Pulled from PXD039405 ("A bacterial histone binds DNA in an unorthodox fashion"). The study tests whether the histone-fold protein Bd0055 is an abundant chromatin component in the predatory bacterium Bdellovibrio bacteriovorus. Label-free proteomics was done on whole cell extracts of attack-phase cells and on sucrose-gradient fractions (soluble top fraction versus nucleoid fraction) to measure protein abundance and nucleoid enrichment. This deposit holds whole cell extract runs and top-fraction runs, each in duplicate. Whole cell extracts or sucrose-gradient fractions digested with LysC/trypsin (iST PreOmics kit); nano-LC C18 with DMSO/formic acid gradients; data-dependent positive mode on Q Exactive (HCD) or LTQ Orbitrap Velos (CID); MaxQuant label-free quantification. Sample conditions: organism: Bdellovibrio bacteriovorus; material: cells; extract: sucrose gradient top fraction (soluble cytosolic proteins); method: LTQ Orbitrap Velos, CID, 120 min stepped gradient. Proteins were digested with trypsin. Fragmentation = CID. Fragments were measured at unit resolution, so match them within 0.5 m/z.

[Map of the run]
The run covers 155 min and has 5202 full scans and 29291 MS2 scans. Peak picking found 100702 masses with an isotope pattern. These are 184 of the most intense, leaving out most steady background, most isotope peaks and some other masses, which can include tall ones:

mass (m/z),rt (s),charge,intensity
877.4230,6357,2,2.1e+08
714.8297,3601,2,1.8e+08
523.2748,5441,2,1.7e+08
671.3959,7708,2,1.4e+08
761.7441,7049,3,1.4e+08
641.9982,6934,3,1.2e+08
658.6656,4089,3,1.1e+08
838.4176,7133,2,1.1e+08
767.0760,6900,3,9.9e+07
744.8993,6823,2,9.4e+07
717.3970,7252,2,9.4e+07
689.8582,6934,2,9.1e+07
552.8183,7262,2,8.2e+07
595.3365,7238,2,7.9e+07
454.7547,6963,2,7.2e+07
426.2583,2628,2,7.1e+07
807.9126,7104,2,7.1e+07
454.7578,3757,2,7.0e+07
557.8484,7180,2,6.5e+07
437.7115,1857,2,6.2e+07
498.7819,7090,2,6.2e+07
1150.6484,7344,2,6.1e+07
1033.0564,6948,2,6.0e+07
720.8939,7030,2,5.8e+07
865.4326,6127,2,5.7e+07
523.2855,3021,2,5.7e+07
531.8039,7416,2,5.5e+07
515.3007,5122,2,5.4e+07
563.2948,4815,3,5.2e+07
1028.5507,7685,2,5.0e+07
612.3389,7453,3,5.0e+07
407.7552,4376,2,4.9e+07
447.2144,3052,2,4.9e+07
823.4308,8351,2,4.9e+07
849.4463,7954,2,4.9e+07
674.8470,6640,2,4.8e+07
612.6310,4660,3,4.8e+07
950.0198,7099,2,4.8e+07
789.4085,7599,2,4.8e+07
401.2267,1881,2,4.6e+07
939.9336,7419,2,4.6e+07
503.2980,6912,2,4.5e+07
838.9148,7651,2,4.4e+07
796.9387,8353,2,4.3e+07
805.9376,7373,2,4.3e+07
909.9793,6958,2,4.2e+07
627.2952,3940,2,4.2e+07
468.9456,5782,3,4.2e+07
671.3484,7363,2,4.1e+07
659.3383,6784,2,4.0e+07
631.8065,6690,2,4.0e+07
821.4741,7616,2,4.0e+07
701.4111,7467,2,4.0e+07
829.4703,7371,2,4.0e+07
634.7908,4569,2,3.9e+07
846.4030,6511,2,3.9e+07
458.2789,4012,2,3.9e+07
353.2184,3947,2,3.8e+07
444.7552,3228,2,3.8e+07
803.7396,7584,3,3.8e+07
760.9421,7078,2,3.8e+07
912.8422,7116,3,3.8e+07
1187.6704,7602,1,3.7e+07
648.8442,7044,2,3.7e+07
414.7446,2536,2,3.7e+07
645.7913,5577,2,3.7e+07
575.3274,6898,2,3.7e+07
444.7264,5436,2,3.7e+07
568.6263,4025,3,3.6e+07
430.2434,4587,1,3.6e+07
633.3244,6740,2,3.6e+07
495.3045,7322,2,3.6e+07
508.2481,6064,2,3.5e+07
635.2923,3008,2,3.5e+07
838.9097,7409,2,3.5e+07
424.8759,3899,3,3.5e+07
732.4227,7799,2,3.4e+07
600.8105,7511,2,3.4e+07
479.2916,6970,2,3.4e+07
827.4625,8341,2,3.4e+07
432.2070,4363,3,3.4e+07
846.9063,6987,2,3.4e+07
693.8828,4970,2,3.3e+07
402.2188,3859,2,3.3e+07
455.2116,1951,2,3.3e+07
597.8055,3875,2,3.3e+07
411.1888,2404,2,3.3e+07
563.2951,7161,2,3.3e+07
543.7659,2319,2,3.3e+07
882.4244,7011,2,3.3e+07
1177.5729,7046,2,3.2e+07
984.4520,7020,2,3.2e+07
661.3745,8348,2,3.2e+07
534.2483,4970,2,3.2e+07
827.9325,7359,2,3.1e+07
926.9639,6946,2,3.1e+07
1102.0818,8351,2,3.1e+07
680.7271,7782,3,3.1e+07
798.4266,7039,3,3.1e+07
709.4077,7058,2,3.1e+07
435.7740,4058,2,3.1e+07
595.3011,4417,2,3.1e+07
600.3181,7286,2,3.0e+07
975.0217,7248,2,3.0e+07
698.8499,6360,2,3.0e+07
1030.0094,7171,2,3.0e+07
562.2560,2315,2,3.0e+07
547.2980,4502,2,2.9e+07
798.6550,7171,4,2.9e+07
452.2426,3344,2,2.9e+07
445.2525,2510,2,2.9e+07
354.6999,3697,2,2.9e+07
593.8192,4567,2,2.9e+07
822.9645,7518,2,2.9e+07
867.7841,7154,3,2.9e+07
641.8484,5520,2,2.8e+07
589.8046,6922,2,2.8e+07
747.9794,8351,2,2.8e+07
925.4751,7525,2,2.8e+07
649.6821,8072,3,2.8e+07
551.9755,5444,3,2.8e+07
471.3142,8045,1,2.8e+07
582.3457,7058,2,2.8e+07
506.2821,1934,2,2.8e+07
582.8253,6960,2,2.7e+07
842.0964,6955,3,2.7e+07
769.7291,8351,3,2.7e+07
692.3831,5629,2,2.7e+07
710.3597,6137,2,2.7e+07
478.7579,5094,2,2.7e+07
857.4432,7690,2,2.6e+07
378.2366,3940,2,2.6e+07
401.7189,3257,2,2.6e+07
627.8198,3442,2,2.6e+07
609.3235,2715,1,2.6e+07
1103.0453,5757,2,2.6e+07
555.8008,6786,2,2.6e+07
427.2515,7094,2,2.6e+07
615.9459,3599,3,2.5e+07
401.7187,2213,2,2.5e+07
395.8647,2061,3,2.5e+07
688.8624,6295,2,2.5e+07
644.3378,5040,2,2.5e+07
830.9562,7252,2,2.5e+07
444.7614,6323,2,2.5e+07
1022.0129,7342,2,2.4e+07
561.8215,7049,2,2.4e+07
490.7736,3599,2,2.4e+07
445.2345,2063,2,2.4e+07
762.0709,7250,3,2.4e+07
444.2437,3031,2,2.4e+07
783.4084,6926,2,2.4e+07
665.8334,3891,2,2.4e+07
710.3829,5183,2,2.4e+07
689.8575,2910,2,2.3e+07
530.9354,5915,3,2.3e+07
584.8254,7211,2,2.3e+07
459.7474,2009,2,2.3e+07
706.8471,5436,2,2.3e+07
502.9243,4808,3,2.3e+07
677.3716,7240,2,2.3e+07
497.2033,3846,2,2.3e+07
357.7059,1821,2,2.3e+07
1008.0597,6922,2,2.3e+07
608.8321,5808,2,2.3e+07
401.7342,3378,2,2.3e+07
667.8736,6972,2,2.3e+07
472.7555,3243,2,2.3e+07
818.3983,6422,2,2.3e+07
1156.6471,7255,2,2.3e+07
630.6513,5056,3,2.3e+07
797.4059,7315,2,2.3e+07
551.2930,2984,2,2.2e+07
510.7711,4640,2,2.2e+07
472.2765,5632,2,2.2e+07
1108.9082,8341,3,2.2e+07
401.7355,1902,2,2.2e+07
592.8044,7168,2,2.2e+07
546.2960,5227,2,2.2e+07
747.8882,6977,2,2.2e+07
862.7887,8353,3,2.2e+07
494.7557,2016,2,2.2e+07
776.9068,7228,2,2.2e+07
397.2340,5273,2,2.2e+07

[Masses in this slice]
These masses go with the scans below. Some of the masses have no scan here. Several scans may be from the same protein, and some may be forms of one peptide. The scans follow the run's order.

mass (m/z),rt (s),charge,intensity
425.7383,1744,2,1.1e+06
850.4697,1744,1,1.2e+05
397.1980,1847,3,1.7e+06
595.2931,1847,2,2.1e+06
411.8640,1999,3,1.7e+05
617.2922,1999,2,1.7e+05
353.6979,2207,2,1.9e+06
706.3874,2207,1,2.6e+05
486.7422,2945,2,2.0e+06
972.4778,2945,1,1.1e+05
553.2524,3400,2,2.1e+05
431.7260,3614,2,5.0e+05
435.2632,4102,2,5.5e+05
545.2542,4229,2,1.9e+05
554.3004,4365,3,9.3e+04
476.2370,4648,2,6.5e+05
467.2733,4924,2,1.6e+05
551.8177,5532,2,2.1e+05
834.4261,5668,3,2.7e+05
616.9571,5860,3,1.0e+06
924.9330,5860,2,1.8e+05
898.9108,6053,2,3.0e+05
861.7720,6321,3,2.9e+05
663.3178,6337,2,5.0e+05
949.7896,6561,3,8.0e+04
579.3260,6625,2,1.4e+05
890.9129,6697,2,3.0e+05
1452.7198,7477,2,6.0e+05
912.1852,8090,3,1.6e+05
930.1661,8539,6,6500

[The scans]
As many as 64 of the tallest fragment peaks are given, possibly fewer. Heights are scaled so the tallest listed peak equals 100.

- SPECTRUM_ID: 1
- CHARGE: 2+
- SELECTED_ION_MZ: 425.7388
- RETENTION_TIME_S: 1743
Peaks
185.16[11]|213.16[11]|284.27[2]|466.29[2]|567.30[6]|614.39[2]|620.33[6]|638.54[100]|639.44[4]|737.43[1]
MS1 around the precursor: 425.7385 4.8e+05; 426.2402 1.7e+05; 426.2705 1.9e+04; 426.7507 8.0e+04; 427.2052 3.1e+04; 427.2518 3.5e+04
First choice: LVATTM[Oxidation]AK [99%]
From: Isovaleryl-CoA dehydrogenase (Bd1201, Q6MNP2)
Labelled peaks: a2 185.16, b2 213.16, b3 284.27, y4 466.29, y5 567.30, y6-H2O 620.33, y6 638.54, y6 13C 639.44, y7 737.43

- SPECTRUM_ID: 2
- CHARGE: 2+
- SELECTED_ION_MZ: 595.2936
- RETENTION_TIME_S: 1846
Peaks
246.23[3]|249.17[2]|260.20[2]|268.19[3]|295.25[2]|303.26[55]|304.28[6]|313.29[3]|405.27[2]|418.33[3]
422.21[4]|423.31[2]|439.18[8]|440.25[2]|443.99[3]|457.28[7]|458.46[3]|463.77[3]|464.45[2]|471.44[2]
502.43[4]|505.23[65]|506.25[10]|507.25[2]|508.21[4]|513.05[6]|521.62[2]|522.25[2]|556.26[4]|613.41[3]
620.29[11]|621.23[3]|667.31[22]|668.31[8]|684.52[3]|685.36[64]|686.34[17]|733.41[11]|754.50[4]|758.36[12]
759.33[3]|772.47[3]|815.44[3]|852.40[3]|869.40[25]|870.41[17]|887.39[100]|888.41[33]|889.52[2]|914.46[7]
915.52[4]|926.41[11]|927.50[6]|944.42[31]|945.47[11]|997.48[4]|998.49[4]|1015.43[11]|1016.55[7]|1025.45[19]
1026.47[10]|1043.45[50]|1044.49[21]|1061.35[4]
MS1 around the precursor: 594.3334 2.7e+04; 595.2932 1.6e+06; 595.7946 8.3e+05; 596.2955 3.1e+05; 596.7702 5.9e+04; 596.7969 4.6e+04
First choice: EGNRLDSDGVK [99%]
From: Isovaleryl-CoA dehydrogenase (Bd1201, Q6MNP2)
Labelled peaks: y2 246.23, y3 303.26, y4 418.33, b4-H2O 439.18, b4-NH3 440.25, b4 457.28, y9 2+ 502.43, y5 505.23, y5 13C 506.25, y6 620.29, y6 13C 621.23, b6-H2O 667.31, b6 685.36, b6 13C 686.34, y7 733.41, b7-H2O 754.50, b7 772.47, b8-H2O 869.40, b8 887.39, b8 13C 888.41, b9-H2O 926.41, b9 944.42, b9 13C 945.47, b10-H2O 1025.45, b10 1043.45, b10 13C 1044.49

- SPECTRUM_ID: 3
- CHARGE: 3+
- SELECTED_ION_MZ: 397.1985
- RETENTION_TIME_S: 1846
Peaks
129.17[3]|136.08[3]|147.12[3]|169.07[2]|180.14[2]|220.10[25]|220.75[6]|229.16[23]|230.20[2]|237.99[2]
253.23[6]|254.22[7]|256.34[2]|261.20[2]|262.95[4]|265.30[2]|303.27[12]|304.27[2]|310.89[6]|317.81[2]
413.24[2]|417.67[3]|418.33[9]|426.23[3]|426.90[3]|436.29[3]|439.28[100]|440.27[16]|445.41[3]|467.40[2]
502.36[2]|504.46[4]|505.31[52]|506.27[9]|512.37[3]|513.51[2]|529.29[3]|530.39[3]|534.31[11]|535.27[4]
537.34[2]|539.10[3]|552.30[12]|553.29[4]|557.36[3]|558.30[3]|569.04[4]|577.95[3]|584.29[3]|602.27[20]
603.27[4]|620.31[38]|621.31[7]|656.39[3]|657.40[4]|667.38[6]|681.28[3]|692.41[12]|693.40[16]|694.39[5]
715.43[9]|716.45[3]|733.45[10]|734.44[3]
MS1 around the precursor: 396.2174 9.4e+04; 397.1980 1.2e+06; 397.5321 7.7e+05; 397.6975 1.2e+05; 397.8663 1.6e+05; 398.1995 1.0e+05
Same neutral mass as scan 2, in a different charge state and at about the same time. Recurring here: scan 2's y3, y4, y5, y6 and y7.
First choice: EGNRLDSDGVK [99%]
From: Isovaleryl-CoA dehydrogenase (Bd1201, Q6MNP2)
Labelled peaks: y1-H2O 129.17, y1 147.12, b4 2+ or y2-NH3 229.16, y5 2+ 253.23, y3 303.27, y6 2+ 310.89, y4 418.33, b4-H2O 439.28, y8 2+ 445.41, y5 505.31, y5 13C 506.27, b5-H2O 552.30, y6 620.31, y6 13C 621.31, b6-H2O 667.38, y7-H2O 715.43, y7 733.45, y7 13C 734.44

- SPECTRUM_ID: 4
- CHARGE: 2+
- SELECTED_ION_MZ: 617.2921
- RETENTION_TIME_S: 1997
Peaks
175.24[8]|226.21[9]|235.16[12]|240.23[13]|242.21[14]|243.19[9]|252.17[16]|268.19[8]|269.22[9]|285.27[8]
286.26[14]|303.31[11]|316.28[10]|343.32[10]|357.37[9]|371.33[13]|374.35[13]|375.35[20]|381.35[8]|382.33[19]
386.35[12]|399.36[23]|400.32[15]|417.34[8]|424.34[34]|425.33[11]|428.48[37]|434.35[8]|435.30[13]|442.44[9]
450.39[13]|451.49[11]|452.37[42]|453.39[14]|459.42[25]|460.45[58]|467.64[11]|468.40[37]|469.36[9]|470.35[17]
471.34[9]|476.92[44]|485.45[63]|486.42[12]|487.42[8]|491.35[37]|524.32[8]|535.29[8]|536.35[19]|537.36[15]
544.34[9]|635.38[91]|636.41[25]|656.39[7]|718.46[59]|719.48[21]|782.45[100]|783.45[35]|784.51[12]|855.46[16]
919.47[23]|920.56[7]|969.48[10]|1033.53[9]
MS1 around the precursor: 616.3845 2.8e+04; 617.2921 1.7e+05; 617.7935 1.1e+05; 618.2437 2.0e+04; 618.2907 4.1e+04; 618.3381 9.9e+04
First choice: SLNHFGQM[Oxidation]QR [99%]
From: Isovaleryl-CoA dehydrogenase (Bd1201, Q6MNP2)
Labelled peaks: y1 175.24, y2-H2O 285.27, y2-NH3 286.26, y2 303.31, a4 424.34, b4-H2O 434.35, b4-NH3 435.30, y3 450.39, b4 452.37, b4 13C 453.39, y7 2+ 460.45, y5 635.38, y5 13C 636.41, b6 656.39, y6 782.45, y6 13C 783.45, y7 919.47, y7 13C 920.56, y8 1033.53

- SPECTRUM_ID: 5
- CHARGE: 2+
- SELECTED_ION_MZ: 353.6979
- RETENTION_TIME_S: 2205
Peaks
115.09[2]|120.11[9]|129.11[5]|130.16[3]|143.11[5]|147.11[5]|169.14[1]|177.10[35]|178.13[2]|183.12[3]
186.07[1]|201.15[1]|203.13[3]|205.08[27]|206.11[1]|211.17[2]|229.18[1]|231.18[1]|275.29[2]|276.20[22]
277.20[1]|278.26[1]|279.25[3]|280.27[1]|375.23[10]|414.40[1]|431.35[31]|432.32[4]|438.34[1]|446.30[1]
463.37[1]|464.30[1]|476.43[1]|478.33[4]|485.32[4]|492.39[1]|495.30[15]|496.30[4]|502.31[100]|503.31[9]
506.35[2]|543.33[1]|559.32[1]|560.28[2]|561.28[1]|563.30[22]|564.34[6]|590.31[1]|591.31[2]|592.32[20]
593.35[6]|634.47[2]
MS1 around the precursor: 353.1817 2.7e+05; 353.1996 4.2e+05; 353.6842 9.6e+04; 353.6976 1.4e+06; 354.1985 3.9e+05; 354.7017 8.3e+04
First choice: GFAVGQK [95%]
From: Isovaleryl-CoA dehydrogenase (Bd1201, Q6MNP2)
Labelled peaks: imm(F) 120.11, y1-H2O 129.11, y1 147.11, a2 177.10, b2 205.08, b3 276.20, b4 375.23, y4 431.35, y5-NH3 485.32, y5 502.31, y5 13C 503.31, b6 560.28

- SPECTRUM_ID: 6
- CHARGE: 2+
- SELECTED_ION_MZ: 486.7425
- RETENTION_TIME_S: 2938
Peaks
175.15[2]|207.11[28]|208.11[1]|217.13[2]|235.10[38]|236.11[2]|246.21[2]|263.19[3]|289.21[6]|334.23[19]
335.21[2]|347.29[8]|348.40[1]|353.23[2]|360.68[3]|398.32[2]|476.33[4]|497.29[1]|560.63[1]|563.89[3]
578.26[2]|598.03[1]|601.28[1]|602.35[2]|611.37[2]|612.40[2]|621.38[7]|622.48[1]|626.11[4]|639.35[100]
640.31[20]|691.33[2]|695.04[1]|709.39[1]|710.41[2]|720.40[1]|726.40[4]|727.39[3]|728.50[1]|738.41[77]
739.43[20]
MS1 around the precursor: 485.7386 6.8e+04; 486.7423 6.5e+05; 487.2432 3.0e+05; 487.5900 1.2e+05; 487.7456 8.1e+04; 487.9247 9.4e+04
First choice: AYVYETAR [99%]
From: Isovaleryl-CoA dehydrogenase (Bd1201, Q6MNP2)
Labelled peaks: a2 207.11, b2 235.10, b3 334.23, y3 347.29, y6-H2O 2+ 360.68, y4 476.33, y5-H2O 621.38, y5-H2O 13C 622.48, y5 639.35, y5 13C 640.31, b6 727.39, b6 13C 728.50, y6 738.41, y6 13C 739.43

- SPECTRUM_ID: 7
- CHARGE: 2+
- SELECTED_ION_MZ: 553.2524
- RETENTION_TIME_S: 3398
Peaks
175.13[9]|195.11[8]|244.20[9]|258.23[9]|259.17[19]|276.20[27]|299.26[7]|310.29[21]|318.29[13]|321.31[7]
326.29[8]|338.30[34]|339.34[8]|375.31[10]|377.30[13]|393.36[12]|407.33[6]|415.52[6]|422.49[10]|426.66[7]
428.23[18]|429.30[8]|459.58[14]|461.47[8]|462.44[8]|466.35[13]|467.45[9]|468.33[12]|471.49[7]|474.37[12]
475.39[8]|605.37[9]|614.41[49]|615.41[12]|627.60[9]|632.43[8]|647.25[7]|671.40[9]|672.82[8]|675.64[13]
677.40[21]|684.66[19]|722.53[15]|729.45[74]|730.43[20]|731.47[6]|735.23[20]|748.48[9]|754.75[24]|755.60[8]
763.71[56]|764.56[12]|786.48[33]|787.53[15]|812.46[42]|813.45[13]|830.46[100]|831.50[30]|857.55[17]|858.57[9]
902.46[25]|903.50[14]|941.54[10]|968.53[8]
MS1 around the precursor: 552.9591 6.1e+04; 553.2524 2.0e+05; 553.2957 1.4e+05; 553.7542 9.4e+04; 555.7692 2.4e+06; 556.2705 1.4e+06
First choice: M[Oxidation]QTDIYYR [99%]
From: Ribosomal subunit interface protein (AZI86_04905, A0A150WQB8)
Labelled peaks: y1 175.13, b2-H2O 258.23, b2-NH3 259.17, b2 276.20, y2-NH3 321.31, y2 338.30, b3 377.30, b5 605.37, y4 614.41, y4 13C 615.41, y5 729.45, y5 13C 730.43, y6 830.46, y6 13C 831.50, y7-NH3 941.54

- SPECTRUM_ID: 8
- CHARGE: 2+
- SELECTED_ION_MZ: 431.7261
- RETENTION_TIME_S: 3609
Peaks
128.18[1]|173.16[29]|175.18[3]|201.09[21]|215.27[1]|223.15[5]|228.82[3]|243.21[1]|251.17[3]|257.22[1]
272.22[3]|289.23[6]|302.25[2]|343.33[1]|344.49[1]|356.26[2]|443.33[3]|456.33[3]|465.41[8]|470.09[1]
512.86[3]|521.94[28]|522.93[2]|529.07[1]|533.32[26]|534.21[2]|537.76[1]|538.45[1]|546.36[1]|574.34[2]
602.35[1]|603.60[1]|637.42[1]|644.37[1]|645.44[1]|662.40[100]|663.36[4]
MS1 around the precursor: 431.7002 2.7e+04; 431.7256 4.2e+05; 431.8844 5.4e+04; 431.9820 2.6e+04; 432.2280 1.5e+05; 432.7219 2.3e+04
First choice: SIEIMNR [98%]
From: Isovaleryl-CoA dehydrogenase (Bd1201, Q6MNP2)
Labelled peaks: a2 173.16, y1 175.18, b2 201.09, y2-NH3 272.22, y2 289.23, b4 443.33, y4 533.32, y4 13C 534.21, y5 662.40, y5 13C 663.36

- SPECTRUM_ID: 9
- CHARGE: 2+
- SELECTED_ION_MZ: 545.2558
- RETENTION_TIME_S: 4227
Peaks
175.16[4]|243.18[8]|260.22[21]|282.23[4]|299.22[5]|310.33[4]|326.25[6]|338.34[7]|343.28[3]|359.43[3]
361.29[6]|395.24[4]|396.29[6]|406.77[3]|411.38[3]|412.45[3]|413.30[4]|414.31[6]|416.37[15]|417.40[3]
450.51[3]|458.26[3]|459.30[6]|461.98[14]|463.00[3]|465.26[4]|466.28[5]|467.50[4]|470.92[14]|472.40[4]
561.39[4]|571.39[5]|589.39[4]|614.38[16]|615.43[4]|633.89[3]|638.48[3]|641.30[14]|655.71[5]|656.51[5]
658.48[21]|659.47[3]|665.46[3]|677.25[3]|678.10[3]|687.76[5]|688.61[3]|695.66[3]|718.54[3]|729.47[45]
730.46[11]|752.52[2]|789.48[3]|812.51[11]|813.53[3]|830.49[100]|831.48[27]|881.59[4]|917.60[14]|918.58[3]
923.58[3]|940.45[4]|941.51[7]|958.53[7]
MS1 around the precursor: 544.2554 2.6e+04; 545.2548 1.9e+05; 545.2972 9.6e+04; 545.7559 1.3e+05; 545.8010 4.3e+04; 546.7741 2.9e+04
Against scan 7, the neutral mass is about 15.99 Da lighter. The peaks in common include that scan's y1, y2, y4, y5 and y6. Shifted by that mass: that scan's b2 to 260.22, b3 to 361.29, b5 to 589.39.
First choice: MQTDIYYR [99%]
From: Ribosomal subunit interface protein (AZI86_04905, A0A150WQB8)
Labelled peaks: y1 175.16, b2-NH3 243.18, b2 260.22, y2 338.34, b3-H2O 343.28, b3 361.29, b4-H2O 458.26, b4-NH3 459.30, y7-H2O 2+ 470.92, a5 561.39, b5-H2O 571.39, b5 589.39, y4 614.38, y4 13C 615.43, y5 729.47, y5 13C 730.46, b6 752.52, y6-H2O 812.51, y6 830.49, y6 13C 831.48, y7-NH3 941.51, y7 958.53

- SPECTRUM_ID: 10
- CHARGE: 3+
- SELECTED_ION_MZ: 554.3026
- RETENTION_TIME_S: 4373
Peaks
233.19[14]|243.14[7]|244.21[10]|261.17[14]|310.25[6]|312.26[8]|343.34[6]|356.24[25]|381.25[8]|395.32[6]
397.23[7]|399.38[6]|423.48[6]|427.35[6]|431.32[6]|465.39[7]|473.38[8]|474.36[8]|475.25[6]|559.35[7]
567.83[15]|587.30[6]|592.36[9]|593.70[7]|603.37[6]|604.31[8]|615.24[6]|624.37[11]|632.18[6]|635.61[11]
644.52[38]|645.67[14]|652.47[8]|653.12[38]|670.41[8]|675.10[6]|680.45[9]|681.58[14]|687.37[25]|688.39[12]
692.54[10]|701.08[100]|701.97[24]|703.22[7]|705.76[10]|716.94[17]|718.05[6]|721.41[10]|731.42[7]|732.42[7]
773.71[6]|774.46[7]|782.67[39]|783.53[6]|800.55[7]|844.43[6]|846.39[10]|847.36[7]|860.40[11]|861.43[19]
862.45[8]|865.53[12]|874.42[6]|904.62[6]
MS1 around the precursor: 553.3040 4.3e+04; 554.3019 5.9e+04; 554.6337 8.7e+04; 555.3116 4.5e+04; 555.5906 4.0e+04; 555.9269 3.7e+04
First choice: no reliable match

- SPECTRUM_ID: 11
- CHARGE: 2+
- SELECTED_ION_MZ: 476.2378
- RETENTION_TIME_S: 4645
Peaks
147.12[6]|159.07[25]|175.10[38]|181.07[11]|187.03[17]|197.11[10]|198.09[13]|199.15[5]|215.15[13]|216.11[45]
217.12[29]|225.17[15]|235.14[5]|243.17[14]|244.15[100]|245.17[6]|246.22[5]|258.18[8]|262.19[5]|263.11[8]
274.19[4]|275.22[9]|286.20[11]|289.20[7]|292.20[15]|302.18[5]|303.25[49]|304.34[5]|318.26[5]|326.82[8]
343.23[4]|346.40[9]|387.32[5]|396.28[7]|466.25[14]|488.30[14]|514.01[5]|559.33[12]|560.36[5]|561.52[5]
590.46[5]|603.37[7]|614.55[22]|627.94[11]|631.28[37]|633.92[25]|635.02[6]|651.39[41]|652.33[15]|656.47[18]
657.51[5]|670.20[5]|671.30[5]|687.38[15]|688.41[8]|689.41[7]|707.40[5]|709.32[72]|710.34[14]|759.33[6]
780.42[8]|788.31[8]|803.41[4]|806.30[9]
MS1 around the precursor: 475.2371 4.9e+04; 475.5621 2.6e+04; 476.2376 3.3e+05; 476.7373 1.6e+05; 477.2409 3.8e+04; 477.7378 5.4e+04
First choice: ELGWYQR [98%]
From: Putative glutamate--cysteine ligase (gshA, Q6MH05)
Labelled peaks: imm(W) 159.07, y1 175.10, a2 215.15, b2-H2O 225.17, b2 243.17, y2-NH3 286.20, y2 303.25, y4 2+ 326.82, y3 466.25, b5-H2O 631.28, y4 652.33, y5 709.32, y5 13C 710.34, b6-H2O 759.33

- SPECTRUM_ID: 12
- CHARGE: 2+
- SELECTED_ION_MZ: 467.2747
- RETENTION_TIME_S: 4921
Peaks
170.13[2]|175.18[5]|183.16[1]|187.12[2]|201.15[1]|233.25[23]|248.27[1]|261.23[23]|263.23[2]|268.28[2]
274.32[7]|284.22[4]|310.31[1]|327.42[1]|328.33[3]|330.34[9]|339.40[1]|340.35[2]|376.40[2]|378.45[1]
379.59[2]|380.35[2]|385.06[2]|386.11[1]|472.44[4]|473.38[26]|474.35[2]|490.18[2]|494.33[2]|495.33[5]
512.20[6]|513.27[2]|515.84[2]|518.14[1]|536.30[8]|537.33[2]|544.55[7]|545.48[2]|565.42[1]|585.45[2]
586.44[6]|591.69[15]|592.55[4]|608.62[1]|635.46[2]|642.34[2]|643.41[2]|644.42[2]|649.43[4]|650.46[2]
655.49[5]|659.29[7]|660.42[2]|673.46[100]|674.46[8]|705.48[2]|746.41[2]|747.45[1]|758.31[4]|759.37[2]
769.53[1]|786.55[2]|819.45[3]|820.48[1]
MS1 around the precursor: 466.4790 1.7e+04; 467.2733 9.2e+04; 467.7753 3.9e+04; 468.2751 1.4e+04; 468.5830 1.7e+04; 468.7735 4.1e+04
First choice: FLSIPQTK [90%]
From: Putative acetyltransferase (Bd0589, Q6MQ91)
Labelled peaks: a2 233.25, b2 261.23, b3-H2O 330.34, y4 473.38, y4 13C 474.35, y5 586.44, y6-H2O 655.49, y6 673.46, y6 13C 674.46, y7 786.55

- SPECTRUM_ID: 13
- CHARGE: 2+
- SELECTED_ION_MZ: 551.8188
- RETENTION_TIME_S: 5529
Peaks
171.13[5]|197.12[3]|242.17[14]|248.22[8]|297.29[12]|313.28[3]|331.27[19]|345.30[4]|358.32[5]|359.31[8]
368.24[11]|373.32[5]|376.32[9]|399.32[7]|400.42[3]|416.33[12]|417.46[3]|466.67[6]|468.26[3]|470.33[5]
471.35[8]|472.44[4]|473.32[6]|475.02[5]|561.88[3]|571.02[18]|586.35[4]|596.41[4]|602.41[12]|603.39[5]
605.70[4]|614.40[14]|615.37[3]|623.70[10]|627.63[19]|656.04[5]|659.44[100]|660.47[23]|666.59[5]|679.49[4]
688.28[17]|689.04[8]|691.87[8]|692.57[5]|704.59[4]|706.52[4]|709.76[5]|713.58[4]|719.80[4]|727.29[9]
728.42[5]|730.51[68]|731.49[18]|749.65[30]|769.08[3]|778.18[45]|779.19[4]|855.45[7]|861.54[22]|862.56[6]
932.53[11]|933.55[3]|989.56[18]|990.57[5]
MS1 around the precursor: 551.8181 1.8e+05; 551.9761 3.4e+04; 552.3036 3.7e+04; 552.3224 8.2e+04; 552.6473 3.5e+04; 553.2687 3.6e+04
First choice: IGAMAGILQTK [99%]
From: Nucleotide-binding protein Bd0338 (Bd0338, Q6MQW5)
Labelled peaks: b2 171.13, b3 242.17, y2 248.22, a4 345.30, y3-H2O 358.32, y3-NH3 359.31, b4 373.32, y3 376.32, y4-H2O 471.35, a6 473.32, a7 586.35, b7-H2O 596.41, y5 602.41, y5 13C 603.39, b7 614.40, b7 13C 615.37, y6 659.44, y6 13C 660.47, y7 730.51, y7 13C 731.49, b9 855.45, y8 861.54, y8 13C 862.56, y9 932.53, y9 13C 933.55, y10 989.56, y10 13C 990.57

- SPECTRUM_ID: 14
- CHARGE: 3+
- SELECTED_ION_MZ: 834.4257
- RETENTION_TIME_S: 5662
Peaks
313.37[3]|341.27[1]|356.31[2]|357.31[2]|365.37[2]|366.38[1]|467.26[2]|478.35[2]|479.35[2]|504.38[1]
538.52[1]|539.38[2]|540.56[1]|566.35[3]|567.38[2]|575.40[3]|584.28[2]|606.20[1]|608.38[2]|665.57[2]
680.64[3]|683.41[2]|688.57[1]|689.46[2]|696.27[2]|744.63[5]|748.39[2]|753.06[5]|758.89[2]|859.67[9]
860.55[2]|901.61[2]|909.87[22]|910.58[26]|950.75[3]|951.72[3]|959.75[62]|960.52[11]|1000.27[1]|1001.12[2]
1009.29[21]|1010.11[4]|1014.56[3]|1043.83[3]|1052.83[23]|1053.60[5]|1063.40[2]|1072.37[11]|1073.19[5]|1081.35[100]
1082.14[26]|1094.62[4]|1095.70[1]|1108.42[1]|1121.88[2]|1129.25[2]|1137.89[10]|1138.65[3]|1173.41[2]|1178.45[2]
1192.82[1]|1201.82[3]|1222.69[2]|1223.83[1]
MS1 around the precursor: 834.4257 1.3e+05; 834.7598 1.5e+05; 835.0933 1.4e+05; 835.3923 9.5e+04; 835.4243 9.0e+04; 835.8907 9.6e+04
First choice: VGAIGSVVTDDQHQGQGYSTQIIK [99%]
From: Putative acetyltransferase (Bd0589, Q6MQ91)
Labelled peaks: b7-H2O 566.35, b8-H2O 665.57, y12 2+ 680.64, b8 683.41, y6 689.46, y13 2+ 744.63, y21 3+ 758.89, y15 2+ 859.67, y16 2+ 909.87, y17 2+ 959.75, y18 2+ 1009.29, b11 1014.56, y19 2+ 1052.83, y20-H2O 2+ or y20-NH3 2+ 1072.37, y20 2+ 1081.35, y10 1094.62, y10 13C 1095.70, y21 2+ 1137.89, b23 2+ 1178.45, y23 2+ 1201.82

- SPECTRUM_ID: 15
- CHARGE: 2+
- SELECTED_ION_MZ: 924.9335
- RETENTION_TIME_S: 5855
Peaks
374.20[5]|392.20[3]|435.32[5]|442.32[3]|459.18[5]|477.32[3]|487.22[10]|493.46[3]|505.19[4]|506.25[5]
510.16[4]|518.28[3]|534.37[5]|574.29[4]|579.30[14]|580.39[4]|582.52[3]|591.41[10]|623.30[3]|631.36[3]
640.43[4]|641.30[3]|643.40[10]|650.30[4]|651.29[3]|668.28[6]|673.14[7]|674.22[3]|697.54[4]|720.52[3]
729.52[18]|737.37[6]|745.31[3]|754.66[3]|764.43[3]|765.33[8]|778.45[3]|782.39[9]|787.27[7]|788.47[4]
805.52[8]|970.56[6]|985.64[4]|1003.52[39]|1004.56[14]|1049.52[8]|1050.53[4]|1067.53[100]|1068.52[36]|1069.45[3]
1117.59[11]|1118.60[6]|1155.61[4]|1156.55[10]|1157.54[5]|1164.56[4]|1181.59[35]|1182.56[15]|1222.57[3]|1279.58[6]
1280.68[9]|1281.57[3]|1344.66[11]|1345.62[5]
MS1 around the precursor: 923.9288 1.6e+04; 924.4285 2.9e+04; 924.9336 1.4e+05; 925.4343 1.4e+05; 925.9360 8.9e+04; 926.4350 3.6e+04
First choice: EFDLYNPTPEHAM[Oxidation]LR [99%]
From: Isovaleryl-CoA dehydrogenase (Bd1201, Q6MNP2)
Labelled peaks: b3-H2O 374.20, b3 392.20, b4-H2O 487.22, b4 505.19, y4 506.25, y9 2+ 534.37, y10 2+ 591.41, y5 643.40, b5-H2O 650.30, b5 668.28, y12 2+ 729.52, b6-H2O 764.43, b6-NH3 765.33, b6 782.39, y8 970.56, y9-H2O or a9 1049.52, y9 1067.53, y9 13C 1068.52, y10-NH3 1164.56, y10 1181.59, y10 13C 1182.56, y11 1344.66, y11 13C 1345.62

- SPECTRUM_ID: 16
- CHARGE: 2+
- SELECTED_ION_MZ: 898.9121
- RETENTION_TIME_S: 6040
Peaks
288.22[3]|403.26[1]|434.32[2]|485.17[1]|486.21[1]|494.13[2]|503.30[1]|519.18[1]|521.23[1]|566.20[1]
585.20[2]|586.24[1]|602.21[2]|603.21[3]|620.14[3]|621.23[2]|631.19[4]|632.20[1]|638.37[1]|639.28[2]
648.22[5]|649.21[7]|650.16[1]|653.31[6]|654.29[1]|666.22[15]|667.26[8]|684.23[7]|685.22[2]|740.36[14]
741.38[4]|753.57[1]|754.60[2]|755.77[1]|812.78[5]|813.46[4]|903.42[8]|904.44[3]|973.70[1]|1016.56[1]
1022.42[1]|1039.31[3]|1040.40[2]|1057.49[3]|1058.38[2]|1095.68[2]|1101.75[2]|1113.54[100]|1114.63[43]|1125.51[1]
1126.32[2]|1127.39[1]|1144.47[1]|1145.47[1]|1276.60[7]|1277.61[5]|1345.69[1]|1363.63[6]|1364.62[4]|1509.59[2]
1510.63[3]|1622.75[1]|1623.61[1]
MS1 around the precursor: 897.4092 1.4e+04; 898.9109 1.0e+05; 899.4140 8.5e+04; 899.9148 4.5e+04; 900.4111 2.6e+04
First choice: TANM[Oxidation]SYPIYSSYDIR [99%]
From: Putative glutamate--cysteine ligase (gshA, Q6MH05)
Labelled peaks: y2 288.22, y3 403.26, y5 653.31, y5 13C 654.29, b6-H2O 666.22, b6 684.23, b6 13C 685.22, y6 740.36, y6 13C 741.38, y13 2+ 812.78, y7 903.42, y7 13C 904.44, b9-H2O 1039.31, b9 1057.49, b9 13C 1058.38, y9 1113.54, y9 13C 1114.63, b10 1144.47, y10 1276.60, y10 13C 1277.61, y11 1363.63, y11 13C 1364.62, b13 1509.59, y12 1510.63

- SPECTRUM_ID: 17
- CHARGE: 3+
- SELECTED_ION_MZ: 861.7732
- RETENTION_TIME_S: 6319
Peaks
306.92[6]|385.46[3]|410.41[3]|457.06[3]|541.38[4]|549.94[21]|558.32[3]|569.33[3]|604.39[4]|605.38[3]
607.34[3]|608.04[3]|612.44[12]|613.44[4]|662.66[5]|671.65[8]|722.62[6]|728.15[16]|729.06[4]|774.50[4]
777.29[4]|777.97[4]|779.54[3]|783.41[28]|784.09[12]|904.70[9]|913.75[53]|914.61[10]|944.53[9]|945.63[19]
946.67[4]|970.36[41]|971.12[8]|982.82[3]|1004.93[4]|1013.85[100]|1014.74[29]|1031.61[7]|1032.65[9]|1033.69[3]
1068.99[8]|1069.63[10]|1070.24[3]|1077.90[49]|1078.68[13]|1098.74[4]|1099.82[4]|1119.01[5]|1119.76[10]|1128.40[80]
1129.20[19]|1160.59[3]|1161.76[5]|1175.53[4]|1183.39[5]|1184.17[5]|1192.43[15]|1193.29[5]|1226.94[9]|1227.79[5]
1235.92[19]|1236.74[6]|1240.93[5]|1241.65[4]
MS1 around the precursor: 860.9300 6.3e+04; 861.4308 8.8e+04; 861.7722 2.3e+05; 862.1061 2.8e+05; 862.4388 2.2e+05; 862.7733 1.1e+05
First choice: ISQTQSLEIELQDGEGGADARPLR [99%]
From: Putative serine/threonine protein phosphatase (Bd2641, Q6MJX5)
Labelled peaks: y4 541.38, y11 2+ 549.94, b5 558.32, y12 2+ 607.34, y5 612.44, y5 13C 613.44, y14 2+ 728.15, y15-H2O 2+ 783.41, y17-H2O 2+ 904.70, y17 2+ 913.75, y18 2+ 970.36, y19 2+ 1013.85, y20 2+ 1077.90, y11 1098.74, y21 2+ 1128.40, y22 2+ 1192.43, y23 2+ 1235.92

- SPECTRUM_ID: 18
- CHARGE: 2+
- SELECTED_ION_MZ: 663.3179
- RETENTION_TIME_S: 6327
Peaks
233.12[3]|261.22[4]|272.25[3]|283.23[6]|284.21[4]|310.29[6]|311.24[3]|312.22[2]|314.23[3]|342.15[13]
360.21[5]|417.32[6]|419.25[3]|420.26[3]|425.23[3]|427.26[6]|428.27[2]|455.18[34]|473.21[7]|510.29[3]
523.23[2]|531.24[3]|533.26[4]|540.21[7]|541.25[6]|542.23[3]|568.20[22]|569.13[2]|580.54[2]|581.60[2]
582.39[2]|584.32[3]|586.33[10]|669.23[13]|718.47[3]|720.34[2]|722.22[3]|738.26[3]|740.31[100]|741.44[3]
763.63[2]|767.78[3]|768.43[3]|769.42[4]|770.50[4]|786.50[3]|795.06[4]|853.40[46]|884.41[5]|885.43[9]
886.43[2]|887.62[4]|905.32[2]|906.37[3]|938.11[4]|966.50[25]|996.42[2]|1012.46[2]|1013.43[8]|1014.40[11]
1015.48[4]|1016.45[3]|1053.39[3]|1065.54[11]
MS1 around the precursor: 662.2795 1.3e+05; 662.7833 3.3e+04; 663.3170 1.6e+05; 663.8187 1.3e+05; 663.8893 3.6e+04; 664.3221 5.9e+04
First choice: EMVLLAEDDYK [99%]
From: Nucleotide-binding protein Bd0338 (Bd0338, Q6MQW5)
Labelled peaks: a2 233.12, b2 261.22, y2 310.29, b3-H2O 342.15, b3 360.21, y3 425.23, b4-H2O 455.18, b4 473.21, y4-NH3 523.23, y9 2+ 533.26, y4 540.21, b5-H2O 568.20, b5-H2O 13C 569.13, b5 586.33, y5 669.23, y6-H2O 722.22, y6 740.31, y6 13C 741.44, b7-H2O 768.43, b7 786.50, y7 853.40, y8 966.50, y9 1065.54

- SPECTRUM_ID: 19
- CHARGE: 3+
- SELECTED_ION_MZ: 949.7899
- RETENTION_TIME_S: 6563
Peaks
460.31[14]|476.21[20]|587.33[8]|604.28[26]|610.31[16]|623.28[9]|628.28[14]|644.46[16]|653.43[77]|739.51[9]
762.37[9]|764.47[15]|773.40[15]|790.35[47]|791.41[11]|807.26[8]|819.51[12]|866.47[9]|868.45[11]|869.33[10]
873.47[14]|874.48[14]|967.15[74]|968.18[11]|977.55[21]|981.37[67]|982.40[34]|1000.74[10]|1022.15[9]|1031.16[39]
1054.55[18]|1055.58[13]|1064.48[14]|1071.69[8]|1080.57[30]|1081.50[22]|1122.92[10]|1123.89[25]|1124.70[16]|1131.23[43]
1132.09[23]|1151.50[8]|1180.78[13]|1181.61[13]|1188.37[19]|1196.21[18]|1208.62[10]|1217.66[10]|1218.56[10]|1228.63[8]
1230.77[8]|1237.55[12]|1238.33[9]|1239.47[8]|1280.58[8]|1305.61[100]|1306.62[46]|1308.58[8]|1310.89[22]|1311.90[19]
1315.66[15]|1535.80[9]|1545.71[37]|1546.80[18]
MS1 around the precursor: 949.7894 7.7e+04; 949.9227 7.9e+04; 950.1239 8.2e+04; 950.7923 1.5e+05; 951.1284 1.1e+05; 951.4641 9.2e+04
First choice: NIM[Oxidation]LVTEEHTNNAFYWENVHTIR [90%]
From: Putative glutamate--cysteine ligase (gshA, Q6MH05)
Labelled peaks: a4 460.31, b5 587.33, y6 739.51, y7 868.45, b16-H2O 2+ 981.37, y8 1054.55, y8 13C 1055.58, y17 2+ 1080.57, y18 2+ 1131.23, y19 2+ 1180.78, y9 1217.66, y20 2+ 1237.55, b21 2+ or b11-H2O 1280.58, y21 2+ 1310.89

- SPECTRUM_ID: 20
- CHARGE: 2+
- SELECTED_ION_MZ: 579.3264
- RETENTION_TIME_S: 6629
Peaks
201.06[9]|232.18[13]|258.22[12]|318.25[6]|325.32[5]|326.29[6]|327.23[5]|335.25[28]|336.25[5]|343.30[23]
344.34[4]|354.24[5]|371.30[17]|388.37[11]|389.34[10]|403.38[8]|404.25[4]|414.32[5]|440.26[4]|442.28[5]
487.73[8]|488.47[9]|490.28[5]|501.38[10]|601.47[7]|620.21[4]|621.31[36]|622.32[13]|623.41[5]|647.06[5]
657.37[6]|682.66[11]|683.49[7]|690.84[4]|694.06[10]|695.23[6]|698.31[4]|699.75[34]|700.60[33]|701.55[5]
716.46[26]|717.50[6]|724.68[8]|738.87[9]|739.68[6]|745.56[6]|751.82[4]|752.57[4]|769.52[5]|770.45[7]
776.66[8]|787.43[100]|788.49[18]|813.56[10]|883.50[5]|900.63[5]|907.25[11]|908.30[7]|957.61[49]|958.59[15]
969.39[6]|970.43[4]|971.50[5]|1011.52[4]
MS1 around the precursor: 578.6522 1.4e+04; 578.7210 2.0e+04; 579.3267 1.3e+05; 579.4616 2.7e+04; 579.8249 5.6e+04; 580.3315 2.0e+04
First choice: AEGIADIVLEK [95%]
From: Putative acetyltransferase (Bd0589, Q6MQ91)
Labelled peaks: b2 201.06, b3 258.22, a4 343.30, b4 371.30, y3 389.34, a5 414.32, b5 442.28, y4 488.47, y5 601.47, y6 716.46, y6 13C 717.50, y7-NH3 770.45, y7 787.43, y7 13C 788.49, y8-NH3 883.50, y8 900.63, y9 957.61, y9 13C 958.59, b10 1011.52

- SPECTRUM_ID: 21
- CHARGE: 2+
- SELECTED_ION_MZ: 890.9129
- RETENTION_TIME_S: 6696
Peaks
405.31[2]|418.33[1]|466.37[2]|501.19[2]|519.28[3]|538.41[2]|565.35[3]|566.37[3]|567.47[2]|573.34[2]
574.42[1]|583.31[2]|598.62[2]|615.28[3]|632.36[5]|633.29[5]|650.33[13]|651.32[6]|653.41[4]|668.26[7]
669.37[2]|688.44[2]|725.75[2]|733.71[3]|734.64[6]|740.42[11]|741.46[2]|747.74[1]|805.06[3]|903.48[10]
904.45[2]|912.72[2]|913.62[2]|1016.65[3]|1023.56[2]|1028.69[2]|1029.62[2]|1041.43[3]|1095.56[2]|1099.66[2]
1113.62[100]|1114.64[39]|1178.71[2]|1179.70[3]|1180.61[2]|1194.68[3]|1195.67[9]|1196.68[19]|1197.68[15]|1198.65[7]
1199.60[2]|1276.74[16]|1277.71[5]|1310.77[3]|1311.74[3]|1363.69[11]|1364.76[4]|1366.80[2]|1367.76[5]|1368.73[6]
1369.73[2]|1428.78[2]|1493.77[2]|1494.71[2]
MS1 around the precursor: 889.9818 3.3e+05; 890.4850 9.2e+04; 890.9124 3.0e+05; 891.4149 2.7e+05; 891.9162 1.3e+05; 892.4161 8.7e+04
Compared with scan 16, the neutral mass is about 16.00 Da lighter. Recurring here: that scan's y5, y6, y7, y9, y10 and y11. Moved by the same mass, divided by the ion's charge: that scan's b6 to 668.26, b9 to 1041.43, y12 to 1494.71, y13 2+ to 805.06.
First choice: TANMSYPIYSSYDIR [99%]
From: Putative glutamate--cysteine ligase (gshA, Q6MH05)
Labelled peaks: y4 566.37, b6-H2O 650.33, y5 653.41, b6 668.26, b6 13C 669.37, y6 740.42, y6 13C 741.46, y13 2+ 805.06, y7 903.48, y7 13C 904.45, y8 1016.65, b9-H2O 1023.56, b9 1041.43, y9 1113.62, y9 13C 1114.64, y10 1276.74, y10 13C 1277.71, y11 1363.69, y11 13C 1364.76, y12 1494.71

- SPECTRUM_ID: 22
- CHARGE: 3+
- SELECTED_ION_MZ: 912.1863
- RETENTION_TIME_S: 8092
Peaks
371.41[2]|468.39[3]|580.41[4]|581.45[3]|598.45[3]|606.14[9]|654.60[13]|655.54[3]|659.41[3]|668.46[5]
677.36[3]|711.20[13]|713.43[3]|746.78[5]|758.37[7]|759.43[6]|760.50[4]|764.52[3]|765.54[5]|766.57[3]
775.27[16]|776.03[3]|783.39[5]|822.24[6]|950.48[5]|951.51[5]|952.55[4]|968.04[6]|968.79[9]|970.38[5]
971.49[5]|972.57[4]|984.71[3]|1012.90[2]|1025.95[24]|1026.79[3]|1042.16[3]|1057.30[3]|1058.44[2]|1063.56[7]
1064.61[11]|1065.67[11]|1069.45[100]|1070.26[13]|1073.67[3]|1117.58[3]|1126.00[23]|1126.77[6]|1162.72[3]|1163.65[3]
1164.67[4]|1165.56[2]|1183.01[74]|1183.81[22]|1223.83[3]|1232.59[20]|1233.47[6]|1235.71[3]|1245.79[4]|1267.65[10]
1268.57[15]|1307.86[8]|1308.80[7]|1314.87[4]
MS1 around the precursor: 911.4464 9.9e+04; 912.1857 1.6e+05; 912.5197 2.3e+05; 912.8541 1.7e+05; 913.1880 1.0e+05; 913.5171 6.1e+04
First choice: not identified

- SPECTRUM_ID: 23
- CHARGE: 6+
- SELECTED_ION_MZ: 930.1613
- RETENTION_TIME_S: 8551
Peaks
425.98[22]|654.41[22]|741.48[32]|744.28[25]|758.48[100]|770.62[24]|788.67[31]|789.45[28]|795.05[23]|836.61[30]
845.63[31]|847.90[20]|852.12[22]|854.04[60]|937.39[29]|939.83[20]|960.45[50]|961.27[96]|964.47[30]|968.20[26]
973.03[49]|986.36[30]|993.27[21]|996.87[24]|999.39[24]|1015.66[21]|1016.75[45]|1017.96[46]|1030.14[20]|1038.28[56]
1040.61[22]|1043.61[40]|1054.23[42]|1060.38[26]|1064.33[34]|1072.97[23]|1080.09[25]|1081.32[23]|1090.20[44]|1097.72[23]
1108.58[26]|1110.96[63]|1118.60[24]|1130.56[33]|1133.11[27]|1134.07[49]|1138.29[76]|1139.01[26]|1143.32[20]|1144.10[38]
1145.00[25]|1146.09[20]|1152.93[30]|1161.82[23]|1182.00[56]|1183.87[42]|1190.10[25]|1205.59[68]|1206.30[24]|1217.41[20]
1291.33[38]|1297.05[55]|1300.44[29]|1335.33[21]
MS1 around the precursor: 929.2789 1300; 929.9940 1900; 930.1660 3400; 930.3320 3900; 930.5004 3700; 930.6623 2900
First choice: no peptide assigned

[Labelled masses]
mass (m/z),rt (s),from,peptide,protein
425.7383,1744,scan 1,LVATTM[Oxidation]AK,Isovaleryl-CoA dehydrogenase (Q6MNP2)
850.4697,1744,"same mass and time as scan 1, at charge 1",LVATTM[Oxidation]AK,Isovaleryl-CoA dehydrogenase (Q6MNP2)
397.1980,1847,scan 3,EGNRLDSDGVK,Isovaleryl-CoA dehydrogenase (Q6MNP2)
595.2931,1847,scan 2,EGNRLDSDGVK,Isovaleryl-CoA dehydrogenase (Q6MNP2)
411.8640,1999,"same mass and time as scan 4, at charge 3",SLNHFGQM[Oxidation]QR,Isovaleryl-CoA dehydrogenase (Q6MNP2)
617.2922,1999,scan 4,SLNHFGQM[Oxidation]QR,Isovaleryl-CoA dehydrogenase (Q6MNP2)
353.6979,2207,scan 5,GFAVGQK,Isovaleryl-CoA dehydrogenase (Q6MNP2)
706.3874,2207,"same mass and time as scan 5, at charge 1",GFAVGQK,Isovaleryl-CoA dehydrogenase (Q6MNP2)
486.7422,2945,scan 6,AYVYETAR,Isovaleryl-CoA dehydrogenase (Q6MNP2)
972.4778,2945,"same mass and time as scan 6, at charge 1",AYVYETAR,Isovaleryl-CoA dehydrogenase (Q6MNP2)
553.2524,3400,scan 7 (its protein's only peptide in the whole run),M[Oxidation]QTDIYYR,Ribosomal subunit interface protein (A0A150WQB8) (rests on one peptide)
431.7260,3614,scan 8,SIEIMNR,Isovaleryl-CoA dehydrogenase (Q6MNP2)
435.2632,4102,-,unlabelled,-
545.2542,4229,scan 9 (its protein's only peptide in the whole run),MQTDIYYR,Ribosomal subunit interface protein (A0A150WQB8) (rests on one peptide)
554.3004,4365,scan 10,unlabelled,-
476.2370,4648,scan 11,ELGWYQR,gshA
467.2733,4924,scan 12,FLSIPQTK,Putative acetyltransferase (Q6MQ91)
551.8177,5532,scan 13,IGAMAGILQTK,Bd0338
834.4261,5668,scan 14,VGAIGSVVTDDQHQGQGYSTQIIK,Putative acetyltransferase (Q6MQ91)
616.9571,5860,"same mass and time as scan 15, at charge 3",EFDLYNPTPEHAM[Oxidation]LR,Isovaleryl-CoA dehydrogenase (Q6MNP2)
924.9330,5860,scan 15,EFDLYNPTPEHAM[Oxidation]LR,Isovaleryl-CoA dehydrogenase (Q6MNP2)
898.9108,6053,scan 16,TANM[Oxidation]SYPIYSSYDIR,gshA
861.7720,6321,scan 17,ISQTQSLEIELQDGEGGADARPLR,Putative serine/threonine protein phosphatase (Q6MJX5)
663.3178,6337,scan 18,EMVLLAEDDYK,Bd0338
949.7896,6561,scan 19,NIM[Oxidation]LVTEEHTNNAFYWENVHTIR,gshA
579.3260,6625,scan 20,AEGIADIVLEK,Putative acetyltransferase (Q6MQ91)
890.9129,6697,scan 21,TANMSYPIYSSYDIR,gshA
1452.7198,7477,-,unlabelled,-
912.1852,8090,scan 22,unlabelled,-
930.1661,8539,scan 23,unlabelled,-

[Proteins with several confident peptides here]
- Scans 1, 2, 3, 4, 5, 6, 8 and 15: 7 peptides of Isovaleryl-CoA dehydrogenase (Bd1201, Q6MNP2). These scans cover residues 33-47, 232-238, 298-304, 315-324, 338-345 and 352-370 of its 428 residues.
- Scans 11, 16, 19 and 21: 3 peptides of Putative glutamate--cysteine ligase (gshA, Q6MH05). These scans cover residues 25-39, 86-108 and 187-193 of its 418 residues.
- Scans 12, 14 and 20: 3 peptides of Putative acetyltransferase (Bd0589, Q6MQ91). These scans cover residues 76-99, 184-191 and 291-301 of its 363 residues.
- Scans 13 and 18: 2 peptides of Nucleotide-binding protein Bd0338 (Bd0338, Q6MQW5). These scans cover residues 45-66 of its 161 residues.